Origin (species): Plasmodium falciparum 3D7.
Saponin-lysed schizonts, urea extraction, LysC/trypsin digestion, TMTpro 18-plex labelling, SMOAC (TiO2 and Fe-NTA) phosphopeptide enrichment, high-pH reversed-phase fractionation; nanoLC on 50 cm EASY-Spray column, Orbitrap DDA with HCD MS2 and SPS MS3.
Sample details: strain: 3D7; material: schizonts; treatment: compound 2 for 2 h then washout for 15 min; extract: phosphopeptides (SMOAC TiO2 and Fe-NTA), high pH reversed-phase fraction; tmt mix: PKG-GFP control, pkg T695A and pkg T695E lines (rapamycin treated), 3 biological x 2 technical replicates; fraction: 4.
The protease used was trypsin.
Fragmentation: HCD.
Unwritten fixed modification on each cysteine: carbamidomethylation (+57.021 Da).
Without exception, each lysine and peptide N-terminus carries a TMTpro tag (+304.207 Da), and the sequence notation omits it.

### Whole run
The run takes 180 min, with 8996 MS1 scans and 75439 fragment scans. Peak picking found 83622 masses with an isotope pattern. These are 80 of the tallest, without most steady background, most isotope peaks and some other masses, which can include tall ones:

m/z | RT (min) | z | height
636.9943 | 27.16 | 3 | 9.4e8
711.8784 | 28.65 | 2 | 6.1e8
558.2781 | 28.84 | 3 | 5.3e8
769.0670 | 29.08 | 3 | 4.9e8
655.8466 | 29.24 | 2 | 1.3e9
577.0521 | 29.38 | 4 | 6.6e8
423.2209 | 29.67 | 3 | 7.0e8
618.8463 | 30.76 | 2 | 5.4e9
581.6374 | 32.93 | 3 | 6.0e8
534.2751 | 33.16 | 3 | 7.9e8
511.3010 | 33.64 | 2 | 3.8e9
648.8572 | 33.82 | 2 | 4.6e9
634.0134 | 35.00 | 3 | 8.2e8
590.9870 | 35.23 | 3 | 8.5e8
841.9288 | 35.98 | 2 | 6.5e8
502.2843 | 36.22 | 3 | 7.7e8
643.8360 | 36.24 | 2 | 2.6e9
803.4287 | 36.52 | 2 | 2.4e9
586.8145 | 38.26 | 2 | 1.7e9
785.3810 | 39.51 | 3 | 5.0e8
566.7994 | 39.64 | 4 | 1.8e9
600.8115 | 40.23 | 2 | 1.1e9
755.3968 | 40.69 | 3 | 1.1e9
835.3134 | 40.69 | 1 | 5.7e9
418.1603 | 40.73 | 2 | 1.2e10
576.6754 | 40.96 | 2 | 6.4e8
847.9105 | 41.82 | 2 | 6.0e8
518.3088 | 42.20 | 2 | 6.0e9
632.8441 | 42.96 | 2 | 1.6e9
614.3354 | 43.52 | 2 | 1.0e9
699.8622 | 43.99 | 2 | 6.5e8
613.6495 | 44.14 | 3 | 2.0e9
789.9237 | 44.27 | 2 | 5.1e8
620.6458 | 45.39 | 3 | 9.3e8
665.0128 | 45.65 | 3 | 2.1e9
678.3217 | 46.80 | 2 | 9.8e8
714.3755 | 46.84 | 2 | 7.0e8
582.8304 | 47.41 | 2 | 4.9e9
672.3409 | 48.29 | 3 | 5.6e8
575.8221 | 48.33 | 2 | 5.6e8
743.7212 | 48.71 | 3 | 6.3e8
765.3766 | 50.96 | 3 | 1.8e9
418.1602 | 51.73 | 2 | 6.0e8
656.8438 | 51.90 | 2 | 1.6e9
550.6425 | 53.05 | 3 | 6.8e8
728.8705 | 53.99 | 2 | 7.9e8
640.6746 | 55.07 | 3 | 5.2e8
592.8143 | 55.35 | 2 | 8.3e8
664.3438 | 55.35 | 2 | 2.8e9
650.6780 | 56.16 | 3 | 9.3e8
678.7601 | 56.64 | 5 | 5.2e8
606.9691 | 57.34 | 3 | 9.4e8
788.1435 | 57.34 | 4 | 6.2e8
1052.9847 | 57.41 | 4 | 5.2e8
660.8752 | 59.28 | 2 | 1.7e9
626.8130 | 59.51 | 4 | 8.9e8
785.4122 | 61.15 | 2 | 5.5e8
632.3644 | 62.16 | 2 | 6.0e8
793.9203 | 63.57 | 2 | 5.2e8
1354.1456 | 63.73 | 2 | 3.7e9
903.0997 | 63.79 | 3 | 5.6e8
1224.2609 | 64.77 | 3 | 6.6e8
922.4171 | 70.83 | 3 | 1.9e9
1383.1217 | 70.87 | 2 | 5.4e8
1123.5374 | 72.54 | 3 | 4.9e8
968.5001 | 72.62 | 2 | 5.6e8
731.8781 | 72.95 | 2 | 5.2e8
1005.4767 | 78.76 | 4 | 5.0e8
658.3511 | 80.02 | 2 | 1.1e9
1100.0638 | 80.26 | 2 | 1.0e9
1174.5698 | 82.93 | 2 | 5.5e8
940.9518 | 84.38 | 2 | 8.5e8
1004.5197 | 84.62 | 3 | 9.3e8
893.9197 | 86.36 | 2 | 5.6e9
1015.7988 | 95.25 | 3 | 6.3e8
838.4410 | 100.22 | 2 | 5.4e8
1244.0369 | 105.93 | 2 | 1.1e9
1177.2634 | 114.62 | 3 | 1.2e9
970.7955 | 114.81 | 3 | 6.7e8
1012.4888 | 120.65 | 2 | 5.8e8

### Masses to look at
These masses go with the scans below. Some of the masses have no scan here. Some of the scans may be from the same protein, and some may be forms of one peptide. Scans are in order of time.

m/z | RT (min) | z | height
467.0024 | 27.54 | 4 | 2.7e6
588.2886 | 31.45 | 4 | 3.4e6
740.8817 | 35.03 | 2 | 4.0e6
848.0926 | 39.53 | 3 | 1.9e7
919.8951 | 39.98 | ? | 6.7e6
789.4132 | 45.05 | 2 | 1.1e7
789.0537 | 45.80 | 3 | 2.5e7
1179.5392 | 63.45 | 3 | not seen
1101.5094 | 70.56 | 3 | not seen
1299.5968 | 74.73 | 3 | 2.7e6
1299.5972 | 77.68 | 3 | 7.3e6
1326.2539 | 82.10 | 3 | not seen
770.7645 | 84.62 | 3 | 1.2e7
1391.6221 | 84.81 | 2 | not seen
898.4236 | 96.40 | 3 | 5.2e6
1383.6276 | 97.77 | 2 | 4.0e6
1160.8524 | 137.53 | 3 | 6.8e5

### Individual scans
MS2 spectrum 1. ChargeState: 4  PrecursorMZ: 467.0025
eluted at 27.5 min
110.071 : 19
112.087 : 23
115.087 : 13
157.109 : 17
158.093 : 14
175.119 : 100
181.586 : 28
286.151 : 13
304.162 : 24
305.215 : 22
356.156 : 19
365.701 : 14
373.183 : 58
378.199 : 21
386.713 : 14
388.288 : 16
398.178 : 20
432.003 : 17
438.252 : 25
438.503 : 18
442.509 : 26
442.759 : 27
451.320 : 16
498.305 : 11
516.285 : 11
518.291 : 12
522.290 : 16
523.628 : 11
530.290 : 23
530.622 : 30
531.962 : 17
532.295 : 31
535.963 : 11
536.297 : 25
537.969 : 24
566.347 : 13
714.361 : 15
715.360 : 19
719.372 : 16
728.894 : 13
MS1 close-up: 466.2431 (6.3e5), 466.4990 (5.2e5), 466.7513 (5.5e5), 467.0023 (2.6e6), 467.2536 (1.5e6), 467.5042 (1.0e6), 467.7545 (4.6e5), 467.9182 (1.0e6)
Best hit: unassigned

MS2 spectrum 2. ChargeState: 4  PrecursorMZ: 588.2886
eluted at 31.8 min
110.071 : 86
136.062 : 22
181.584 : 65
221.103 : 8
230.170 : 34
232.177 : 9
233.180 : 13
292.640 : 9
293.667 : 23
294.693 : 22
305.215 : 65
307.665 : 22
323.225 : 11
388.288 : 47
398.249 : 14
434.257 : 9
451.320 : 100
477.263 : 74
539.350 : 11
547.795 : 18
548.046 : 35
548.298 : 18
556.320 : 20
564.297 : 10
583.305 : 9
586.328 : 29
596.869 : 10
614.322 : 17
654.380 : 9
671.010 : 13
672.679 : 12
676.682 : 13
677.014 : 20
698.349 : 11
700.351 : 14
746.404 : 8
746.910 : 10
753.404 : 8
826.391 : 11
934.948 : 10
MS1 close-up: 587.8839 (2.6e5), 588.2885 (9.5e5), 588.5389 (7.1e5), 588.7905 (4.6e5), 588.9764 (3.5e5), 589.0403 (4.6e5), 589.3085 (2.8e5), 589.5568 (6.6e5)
Best hit: GDHM(ox)S(ph)DDKGDHK [almost certain]
Source protein: Tetratricopeptide repeat protein, putative (PF3D7_0720900, A0A143ZWF7)
Annotation:
- y1, 451.320
- immonium H, 110.071
- b2, 477.263
- tag ion, 305.215
- a3, 586.328
- y2++, 294.693
- b3++, 307.665
- b3, 614.322
- y5+++, 398.249
- y8-H3PO4++ isotope, 746.910
- y5++, 596.869
- y6++, 654.380
- y8-H3PO4++, 746.404

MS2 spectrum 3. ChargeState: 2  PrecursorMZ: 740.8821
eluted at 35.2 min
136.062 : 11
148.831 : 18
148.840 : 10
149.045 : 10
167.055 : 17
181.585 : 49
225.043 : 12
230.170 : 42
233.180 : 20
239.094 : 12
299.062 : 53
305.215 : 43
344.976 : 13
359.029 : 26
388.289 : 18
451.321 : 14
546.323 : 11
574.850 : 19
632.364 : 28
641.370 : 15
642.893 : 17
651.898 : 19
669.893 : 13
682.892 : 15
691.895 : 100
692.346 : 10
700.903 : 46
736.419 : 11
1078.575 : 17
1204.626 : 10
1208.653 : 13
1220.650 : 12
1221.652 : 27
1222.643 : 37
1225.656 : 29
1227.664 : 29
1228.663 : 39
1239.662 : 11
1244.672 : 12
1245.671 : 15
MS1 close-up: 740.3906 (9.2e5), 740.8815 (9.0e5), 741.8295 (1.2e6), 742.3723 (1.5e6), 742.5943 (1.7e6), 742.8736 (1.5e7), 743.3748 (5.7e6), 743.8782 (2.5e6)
Best hit: no confident match

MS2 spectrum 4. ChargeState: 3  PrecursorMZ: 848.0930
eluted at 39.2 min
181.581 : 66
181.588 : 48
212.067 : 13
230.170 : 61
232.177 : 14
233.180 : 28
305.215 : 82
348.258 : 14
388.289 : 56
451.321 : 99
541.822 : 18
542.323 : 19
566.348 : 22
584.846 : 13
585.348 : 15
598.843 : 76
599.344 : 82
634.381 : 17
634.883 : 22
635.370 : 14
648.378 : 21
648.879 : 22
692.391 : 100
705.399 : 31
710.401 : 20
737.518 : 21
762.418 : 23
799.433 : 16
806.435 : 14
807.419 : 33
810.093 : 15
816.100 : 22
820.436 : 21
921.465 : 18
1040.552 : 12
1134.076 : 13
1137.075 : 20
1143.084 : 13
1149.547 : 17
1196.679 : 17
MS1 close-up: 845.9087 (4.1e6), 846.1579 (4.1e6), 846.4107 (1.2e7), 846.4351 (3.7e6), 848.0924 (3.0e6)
Best hit: unassigned

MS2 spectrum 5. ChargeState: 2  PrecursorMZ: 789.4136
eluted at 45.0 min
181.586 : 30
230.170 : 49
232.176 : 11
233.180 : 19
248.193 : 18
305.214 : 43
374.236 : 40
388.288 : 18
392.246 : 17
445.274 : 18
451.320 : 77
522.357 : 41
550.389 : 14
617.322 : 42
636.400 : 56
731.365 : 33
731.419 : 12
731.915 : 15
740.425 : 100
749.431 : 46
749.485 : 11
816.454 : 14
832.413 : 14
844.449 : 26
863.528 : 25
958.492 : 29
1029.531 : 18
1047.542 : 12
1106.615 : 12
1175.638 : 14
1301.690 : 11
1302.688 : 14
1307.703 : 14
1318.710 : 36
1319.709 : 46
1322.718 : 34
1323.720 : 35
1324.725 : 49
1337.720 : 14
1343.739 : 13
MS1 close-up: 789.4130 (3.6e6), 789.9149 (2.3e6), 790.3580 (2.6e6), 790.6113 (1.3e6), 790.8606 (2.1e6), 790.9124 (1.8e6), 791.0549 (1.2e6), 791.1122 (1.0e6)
Best hit: S(ph)AGDNINAK [almost certain]
Source protein: 60S ribosomal protein L30e, putative (PF3D7_1019400, Q8IJK8)
Annotation:
- p-H3PO4++, 740.425
- y1, 451.320
- y3, 636.400
- tag ion, 305.214
- b4-H3PO4, 617.322
- y2, 522.357
- b5-H3PO4, 731.365
- b7-H3PO4, 958.492
- b6-H3PO4, 844.449
- y5, 863.528
- b2-H3PO4, 445.274
- b8-H3PO4, 1029.531
- y8, 1106.615
- y4, 749.485

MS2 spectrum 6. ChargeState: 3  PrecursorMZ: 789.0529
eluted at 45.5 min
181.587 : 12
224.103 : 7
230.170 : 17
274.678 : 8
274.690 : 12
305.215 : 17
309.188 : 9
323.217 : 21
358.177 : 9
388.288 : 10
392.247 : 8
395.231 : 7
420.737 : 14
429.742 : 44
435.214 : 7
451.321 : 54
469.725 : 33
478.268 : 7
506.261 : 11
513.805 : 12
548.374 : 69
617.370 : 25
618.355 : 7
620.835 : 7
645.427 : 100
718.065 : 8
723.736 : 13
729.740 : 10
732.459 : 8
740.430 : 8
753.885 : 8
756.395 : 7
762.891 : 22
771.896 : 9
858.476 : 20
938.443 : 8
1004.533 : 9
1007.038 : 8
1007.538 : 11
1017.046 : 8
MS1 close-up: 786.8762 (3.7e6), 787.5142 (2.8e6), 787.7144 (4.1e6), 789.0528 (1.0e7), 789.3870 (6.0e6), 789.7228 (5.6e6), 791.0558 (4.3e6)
Best hit: no peptide assigned

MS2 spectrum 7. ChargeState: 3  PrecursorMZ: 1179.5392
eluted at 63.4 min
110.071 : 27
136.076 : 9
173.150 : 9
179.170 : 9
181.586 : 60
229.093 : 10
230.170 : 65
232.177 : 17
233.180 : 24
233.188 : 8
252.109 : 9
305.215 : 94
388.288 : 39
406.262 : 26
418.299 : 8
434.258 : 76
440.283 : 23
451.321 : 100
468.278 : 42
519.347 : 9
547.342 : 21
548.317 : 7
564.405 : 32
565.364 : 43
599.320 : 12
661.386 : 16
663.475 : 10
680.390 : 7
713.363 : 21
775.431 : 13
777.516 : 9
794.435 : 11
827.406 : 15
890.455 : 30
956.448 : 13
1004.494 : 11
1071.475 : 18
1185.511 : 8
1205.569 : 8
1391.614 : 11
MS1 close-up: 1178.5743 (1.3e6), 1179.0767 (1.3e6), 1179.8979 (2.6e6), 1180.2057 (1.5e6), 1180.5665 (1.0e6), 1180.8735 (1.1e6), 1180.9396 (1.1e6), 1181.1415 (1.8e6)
Best hit: YMNNEDNTNNINEHNNNS(ph)NENVIK [more likely than not] / YMNNEDNT(ph)NNINEHNNNSNENVIK [less likely]
Source protein: SANT domain-containing protein (PF3D7_1123000, Q8IID3)
Annotation, taking the likeliest candidate:
- y1, 451.321
- tag ion, 305.215
- b1, 468.278
- y2, 564.405
- immonium H, 110.071
- a1, 440.283
- b3, 713.363
- b6, 1071.475
- b4, 827.406
- b5, 956.448
- b2, 599.320
- y3, 663.475
- y4, 777.516
- immonium Y, 136.076
- b7, 1185.511

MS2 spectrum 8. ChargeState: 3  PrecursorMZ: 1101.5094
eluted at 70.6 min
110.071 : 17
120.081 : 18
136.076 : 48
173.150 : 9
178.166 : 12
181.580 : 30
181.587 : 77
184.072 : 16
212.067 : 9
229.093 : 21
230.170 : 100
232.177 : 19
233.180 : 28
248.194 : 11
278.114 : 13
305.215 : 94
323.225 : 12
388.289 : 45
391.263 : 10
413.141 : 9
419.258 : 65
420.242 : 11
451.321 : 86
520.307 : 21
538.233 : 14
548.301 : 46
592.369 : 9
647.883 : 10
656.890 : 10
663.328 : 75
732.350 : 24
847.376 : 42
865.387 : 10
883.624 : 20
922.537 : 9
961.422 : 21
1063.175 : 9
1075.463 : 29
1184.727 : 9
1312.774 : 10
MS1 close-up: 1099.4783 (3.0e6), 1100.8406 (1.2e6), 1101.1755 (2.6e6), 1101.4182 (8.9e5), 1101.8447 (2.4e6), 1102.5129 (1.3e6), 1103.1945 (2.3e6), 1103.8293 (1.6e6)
Best hit: NEDS(ph)DNNYNNFYDENGEKK picked at isotope +1 [highly likely]
Source protein: CBF1-interacting co-repressor CIR N-terminal domain-containing protein (PF3D7_0314600, Q9Y011)
Annotation:
- tag ion, 305.215
- y1, 451.321
- b3, 663.328
- b1, 419.258
- immonium Y, 136.076
- b2, 548.301
- b5-H3PO4, 847.376
- b7-H3PO4, 1075.463
- b4-H3PO4, 732.350
- internal-NN, 229.093
- b6-H3PO4, 961.422
- a2, 520.307
- y2, 883.624
- immonium F, 120.081
- internal-NY, 278.114
- y6++, 656.890
- a1, 391.263
- y6-H2O++, 647.883
- y6, 1312.774
- y5++, 592.369

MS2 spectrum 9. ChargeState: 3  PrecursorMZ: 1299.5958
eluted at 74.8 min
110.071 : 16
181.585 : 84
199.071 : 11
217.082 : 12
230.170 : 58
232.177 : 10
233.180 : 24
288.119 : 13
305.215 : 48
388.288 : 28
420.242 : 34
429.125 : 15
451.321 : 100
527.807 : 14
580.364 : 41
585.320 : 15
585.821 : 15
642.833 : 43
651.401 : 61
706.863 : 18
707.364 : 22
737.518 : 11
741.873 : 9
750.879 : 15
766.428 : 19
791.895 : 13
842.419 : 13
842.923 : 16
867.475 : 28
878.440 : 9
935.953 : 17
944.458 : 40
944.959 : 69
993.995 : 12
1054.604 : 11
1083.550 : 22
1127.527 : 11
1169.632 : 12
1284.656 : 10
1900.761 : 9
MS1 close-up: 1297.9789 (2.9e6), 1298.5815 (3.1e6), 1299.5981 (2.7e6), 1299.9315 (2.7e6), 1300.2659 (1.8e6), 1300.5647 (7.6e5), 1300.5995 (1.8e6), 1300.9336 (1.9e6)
Best hit: DKSDDDQSTTADVLS(ph)TDTDDSETDAEK [less likely] / DKSDDDQSTTADVLSTDT(ph)DDSETDAEK [less likely] / DKSDDDQSTTADVLST(ph)DTDDSETDAEK [less likely] / DKSDDDQS(ph)TTADVLSTDTDDSETDAEK [less likely]
Source protein: Rhoptry neck protein 3 (PF3D7_1252100, Q8I4R5)
Annotation, taking the likeliest candidate:
- y1, 451.321
- b12++ isotope, 944.959
- y3, 651.401
- tag ion, 305.215
- b6++, 642.833
- y2, 580.364
- b12++, 944.458
- b1, 420.242
- y5, 867.475
- y7, 1083.550
- b7++ isotope, 707.364
- y4, 766.428
- b7++, 706.863
- b12-NH3++, 935.953
- b10-H2O++ isotope, 842.923
- b5++ isotope, 585.821
- b5++, 585.320
- b4++, 527.807
- b9-H2O++, 791.895
- b10-H2O++, 842.419
- internal-TAD, 288.119
- b5, 1169.632
- internal-TD, 217.082
- b13++, 993.995
- b4, 1054.604
- internal-TD-H2O, 199.071
- b6, 1284.656

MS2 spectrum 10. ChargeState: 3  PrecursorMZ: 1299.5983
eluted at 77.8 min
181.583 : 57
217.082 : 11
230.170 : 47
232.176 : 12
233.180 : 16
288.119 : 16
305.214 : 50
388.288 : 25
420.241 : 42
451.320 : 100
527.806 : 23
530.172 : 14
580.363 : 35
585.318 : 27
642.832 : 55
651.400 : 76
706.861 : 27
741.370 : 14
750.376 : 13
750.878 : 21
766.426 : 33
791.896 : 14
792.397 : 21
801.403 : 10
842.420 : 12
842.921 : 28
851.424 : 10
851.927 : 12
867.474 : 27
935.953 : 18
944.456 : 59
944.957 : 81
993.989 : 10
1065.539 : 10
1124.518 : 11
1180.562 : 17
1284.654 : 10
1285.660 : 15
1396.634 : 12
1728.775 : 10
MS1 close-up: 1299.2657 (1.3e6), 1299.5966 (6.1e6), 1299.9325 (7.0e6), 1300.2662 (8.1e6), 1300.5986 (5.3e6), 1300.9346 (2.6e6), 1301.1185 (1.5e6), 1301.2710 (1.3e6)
Best hit: DKSDDDQSTTADVLSTDTDDS(ph)ETDAEK [almost certain]
Source protein: Rhoptry neck protein 3 (PF3D7_1252100, Q8I4R5)
Annotation:
- y1, 451.320
- b12++ isotope, 944.957
- y3, 651.400
- b12++, 944.456
- b6++, 642.832
- tag ion, 305.214
- b1, 420.241
- y2, 580.363
- y4, 766.426
- y5, 867.474
- b5++, 585.318
- b7++, 706.861
- b4++, 527.806
- b9-H2O++ isotope, 792.397
- b8++ isotope, 750.878
- y8-H3PO4, 1180.562
- internal-TAD, 288.119
- b6 isotope, 1285.660
- b8-H2O++, 741.370
- b9-H2O++, 791.896
- b8++, 750.376
- b10-H2O++, 842.420
- b10++ isotope, 851.927
- y10-H3PO4, 1396.634
- internal-TD, 217.082
- y7-H3PO4, 1065.539
- b13++, 993.989
- b6, 1284.654
- b10++, 851.424

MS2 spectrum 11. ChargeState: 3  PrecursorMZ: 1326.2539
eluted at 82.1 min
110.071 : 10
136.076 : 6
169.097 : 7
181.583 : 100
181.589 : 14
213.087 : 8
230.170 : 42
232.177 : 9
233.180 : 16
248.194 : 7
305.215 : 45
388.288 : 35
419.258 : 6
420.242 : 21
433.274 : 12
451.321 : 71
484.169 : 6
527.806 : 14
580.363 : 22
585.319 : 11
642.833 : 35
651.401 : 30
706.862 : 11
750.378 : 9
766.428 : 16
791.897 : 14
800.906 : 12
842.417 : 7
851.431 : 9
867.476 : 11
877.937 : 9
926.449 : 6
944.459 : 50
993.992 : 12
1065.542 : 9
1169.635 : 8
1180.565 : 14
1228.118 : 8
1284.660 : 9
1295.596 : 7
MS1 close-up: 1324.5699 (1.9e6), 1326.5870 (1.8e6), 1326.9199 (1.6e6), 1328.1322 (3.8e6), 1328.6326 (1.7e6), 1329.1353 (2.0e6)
Best hit: DKSDDDQSTTADVLS(ph)TDTDDS(ph)ETDAEK [about even] / DKSDDDQSTTADVLST(ph)DTDDS(ph)ETDAEK [less likely] / DKSDDDQSTTADVLSTDT(ph)DDS(ph)ETDAEK [less likely]
Source protein: Rhoptry neck protein 3 (PF3D7_1252100, Q8I4R5)
Annotation, taking the likeliest candidate:
- y1, 451.321
- b12++, 944.459
- tag ion, 305.215
- b6++, 642.833
- y3, 651.401
- y2, 580.363
- b1, 420.242
- y4, 766.428
- b9-H2O++, 791.897
- y8-H3PO4, 1180.565
- b4++, 527.806
- b13++, 993.992
- b9++, 800.906
- y5, 867.476
- b5++, 585.319
- b7++, 706.862
- b11-H2O++, 877.937
- b6, 1284.660
- b8++, 750.378
- b10++, 851.431
- y7-H3PO4, 1065.542
- b5, 1169.635
- y9-H3PO4, 1295.596
- b10-H2O++, 842.417

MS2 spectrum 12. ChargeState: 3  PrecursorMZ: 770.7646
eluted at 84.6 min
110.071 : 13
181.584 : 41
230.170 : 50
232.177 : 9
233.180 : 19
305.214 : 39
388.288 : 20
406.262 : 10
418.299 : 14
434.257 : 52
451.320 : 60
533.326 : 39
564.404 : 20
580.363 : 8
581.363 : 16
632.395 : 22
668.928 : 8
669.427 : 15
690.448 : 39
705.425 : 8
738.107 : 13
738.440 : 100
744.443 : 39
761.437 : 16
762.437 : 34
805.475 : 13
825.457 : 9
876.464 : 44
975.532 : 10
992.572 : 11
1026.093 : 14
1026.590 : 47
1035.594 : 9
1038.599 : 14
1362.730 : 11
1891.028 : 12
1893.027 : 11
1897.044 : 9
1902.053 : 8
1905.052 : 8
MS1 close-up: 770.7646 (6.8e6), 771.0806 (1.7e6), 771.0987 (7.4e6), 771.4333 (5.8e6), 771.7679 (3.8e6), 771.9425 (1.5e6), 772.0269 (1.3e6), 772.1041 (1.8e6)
Best hit: EVVEDVKDGS(ph)LK [almost certain]
Source protein: Cleavage and polyadenylation specificity factor subunit 2 (PF3D7_0819000, Q8IB25)
Annotation:
- y1, 451.320
- b1, 434.257
- b5, 876.464
- tag ion, 305.214
- y4-H3PO4, 690.448
- b2, 533.326
- internal-DVKD, 762.437
- b3, 632.395
- y2, 564.404
- b4, 761.437
- p-H3PO4+++, 738.107
- y5-H3PO4, 805.475
- a1, 406.262
- b6, 975.532
- y7-H3PO4++, 668.928

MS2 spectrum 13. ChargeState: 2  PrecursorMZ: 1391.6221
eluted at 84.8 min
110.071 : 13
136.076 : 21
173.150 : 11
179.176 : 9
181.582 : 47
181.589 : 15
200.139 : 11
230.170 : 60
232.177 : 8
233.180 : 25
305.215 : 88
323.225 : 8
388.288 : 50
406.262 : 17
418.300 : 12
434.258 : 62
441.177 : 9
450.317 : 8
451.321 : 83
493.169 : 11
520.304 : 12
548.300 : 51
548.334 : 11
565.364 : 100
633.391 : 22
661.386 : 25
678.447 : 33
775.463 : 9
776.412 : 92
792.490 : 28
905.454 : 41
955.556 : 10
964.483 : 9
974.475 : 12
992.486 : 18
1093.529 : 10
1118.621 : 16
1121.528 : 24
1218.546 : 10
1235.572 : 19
Best hit: ENLDESENM(ox)S(ph)DYYNINK [almost certain]
Source protein: Cleavage and polyadenylation specificity factor subunit 2 (PF3D7_0819000, Q8IB25)
Annotation:
- y2, 565.364
- b4, 776.412
- tag ion, 305.215
- y1, 451.321
- b1, 434.258
- b2, 548.300
- b5, 905.454
- y3, 678.447
- y4, 792.490
- b3, 661.386
- b7, 1121.528
- a3, 633.391
- immonium Y, 136.076
- b8, 1235.572
- b6, 992.486
- a1, 406.262
- y6, 1118.621
- a2, 520.304
- b6-H2O, 974.475
- y2-NH3, 548.334
- y5, 955.556
- b8-NH3, 1218.546
- a7, 1093.529
- internal-YYN, 441.177
- y4-NH3, 775.463

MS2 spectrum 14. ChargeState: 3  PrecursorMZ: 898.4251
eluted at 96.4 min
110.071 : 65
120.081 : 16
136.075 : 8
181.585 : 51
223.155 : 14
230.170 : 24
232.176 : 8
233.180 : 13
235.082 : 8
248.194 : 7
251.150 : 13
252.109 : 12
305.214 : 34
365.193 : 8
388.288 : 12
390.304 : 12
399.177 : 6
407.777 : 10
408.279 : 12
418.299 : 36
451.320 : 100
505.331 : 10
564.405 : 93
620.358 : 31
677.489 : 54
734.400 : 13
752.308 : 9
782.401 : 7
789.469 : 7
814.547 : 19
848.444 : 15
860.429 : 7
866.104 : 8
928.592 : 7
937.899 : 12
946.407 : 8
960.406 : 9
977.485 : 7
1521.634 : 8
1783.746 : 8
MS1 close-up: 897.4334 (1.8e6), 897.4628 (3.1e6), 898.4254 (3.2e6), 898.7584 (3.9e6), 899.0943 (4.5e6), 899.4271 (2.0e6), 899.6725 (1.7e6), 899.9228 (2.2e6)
Best hit: LSDNNES(ph)EDDDFNHLIK [almost certain]
Source protein: Cleavage and polyadenylation specificity factor subunit 2 (PF3D7_0819000, Q8IB25)
Annotation:
- y1, 451.320
- y2, 564.405
- immonium H, 110.071
- y3, 677.489
- b1, 418.299
- tag ion, 305.214
- b3, 620.358
- y4, 814.547
- immonium F, 120.081
- b5, 848.444
- internal-HL-CO, 223.155
- b4, 734.400
- internal-HL, 251.150
- a1, 390.304
- internal-NH, 252.109
- b2, 505.331
- y4++, 407.777
- internal-NHL, 365.193
- b6, 977.485
- y5, 928.592
- internal-FNH, 399.177

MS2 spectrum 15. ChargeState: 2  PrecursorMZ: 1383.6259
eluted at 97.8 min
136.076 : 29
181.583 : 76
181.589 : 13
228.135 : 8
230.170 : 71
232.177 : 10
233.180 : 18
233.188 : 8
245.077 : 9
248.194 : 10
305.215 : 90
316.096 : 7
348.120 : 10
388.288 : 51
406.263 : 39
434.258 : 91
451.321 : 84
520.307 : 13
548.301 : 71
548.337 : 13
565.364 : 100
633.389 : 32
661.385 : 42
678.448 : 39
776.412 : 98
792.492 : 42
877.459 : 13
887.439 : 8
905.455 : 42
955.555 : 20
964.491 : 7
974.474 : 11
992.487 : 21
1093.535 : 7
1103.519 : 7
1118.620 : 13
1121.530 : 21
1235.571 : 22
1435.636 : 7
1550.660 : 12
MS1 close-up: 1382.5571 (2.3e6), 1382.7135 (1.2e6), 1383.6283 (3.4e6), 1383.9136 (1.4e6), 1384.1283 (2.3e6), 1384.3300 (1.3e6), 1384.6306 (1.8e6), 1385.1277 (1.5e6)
Against scan 13, the neutral mass is about 15.99 Da lighter. Shared peaks include scan 13's b7, b8, y1, y2, y3, y4, y5 and y6.
Best hit: ENLDESENMS(ph)DYYNINK [almost certain]
Source protein: Cleavage and polyadenylation specificity factor subunit 2 (PF3D7_0819000, Q8IB25)
Annotation:
- y2, 565.364
- b4, 776.412
- b1, 434.258
- tag ion, 305.215
- y1, 451.321
- b2, 548.301
- y4, 792.492
- b5, 905.455
- b3, 661.385
- a1, 406.263
- y3, 678.448
- a3, 633.389
- immonium Y, 136.076
- b8, 1235.571
- b7, 1121.530
- b6, 992.487
- y5, 955.555
- y2-NH3, 548.337
- y6, 1118.620
- a2, 520.307
- a5, 877.459
- b11-H3PO4, 1550.660
- b6-H2O, 974.474
- internal-DE, 245.077
- b5-H2O, 887.439
- internal-NL, 228.135
- b7-H2O, 1103.519
- a7, 1093.535
- b10-H3PO4, 1435.636
- a6, 964.491

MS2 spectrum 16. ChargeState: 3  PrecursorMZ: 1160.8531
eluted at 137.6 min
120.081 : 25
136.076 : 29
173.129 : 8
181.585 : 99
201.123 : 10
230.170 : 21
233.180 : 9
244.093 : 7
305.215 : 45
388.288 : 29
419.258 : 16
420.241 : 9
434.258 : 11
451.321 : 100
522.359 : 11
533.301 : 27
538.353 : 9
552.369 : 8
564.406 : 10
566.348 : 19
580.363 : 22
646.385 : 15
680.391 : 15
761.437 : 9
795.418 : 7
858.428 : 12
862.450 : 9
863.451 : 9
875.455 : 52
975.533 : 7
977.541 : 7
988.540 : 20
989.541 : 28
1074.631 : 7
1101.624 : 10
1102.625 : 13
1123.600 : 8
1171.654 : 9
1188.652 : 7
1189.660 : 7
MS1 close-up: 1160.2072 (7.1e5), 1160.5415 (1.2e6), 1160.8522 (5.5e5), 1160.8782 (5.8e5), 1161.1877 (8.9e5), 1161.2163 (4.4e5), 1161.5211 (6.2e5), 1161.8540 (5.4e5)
Best hit: none found

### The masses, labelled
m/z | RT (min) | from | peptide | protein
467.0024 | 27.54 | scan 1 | unassigned | -
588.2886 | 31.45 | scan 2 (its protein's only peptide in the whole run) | GDHM(ox)S(ph)DDKGDHK | Tetratricopeptide repeat protein, putative (A0A143ZWF7) (rests on one peptide)
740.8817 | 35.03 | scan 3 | unassigned | -
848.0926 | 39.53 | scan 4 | unassigned | -
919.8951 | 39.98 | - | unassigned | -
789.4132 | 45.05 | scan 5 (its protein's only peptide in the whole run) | S(ph)AGDNINAK | 60S ribosomal protein L30e, putative (Q8IJK8) (rests on one peptide)
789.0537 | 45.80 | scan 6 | unassigned | -
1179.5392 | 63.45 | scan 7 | YMNNEDNTNNINEHNNNS(ph)NENVIK (site uncertain) | SANT domain-containing protein (Q8IID3)
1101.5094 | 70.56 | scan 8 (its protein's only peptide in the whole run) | NEDS(ph)DNNYNNFYDENGEKK picked at isotope +1 | CBF1-interacting co-repressor CIR N-terminal domain-containing protein (Q9Y011) (rests on one peptide)
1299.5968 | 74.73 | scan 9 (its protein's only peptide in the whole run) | DKSDDDQSTTADVLS(ph)TDTDDSETDAEK (site uncertain) | Rhoptry neck protein 3 (Q8I4R5) (rests on one peptide)
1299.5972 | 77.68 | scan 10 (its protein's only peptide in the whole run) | DKSDDDQSTTADVLSTDTDDS(ph)ETDAEK | Rhoptry neck protein 3 (Q8I4R5) (rests on one peptide)
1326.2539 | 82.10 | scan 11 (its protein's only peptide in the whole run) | DKSDDDQSTTADVLS(ph)TDTDDS(ph)ETDAEK (site uncertain) | Rhoptry neck protein 3 (Q8I4R5) (rests on one peptide)
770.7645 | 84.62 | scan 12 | EVVEDVKDGS(ph)LK | Cleavage and polyadenylation specificity factor subunit 2 (Q8IB25)
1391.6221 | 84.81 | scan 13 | ENLDESENM(ox)S(ph)DYYNINK | Cleavage and polyadenylation specificity factor subunit 2 (Q8IB25)
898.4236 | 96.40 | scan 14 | LSDNNES(ph)EDDDFNHLIK | Cleavage and polyadenylation specificity factor subunit 2 (Q8IB25)
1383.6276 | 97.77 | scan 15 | ENLDESENMS(ph)DYYNINK | Cleavage and polyadenylation specificity factor subunit 2 (Q8IB25)
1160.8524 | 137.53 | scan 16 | unassigned | -

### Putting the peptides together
- Scans 12, 13, 14 and 15: 3 peptides of Cleavage and polyadenylation specificity factor subunit 2 (PF3D7_0819000, Q8IB25). These scans cover residues 671-687, 734-745 and 880-896 of its 1313 residues.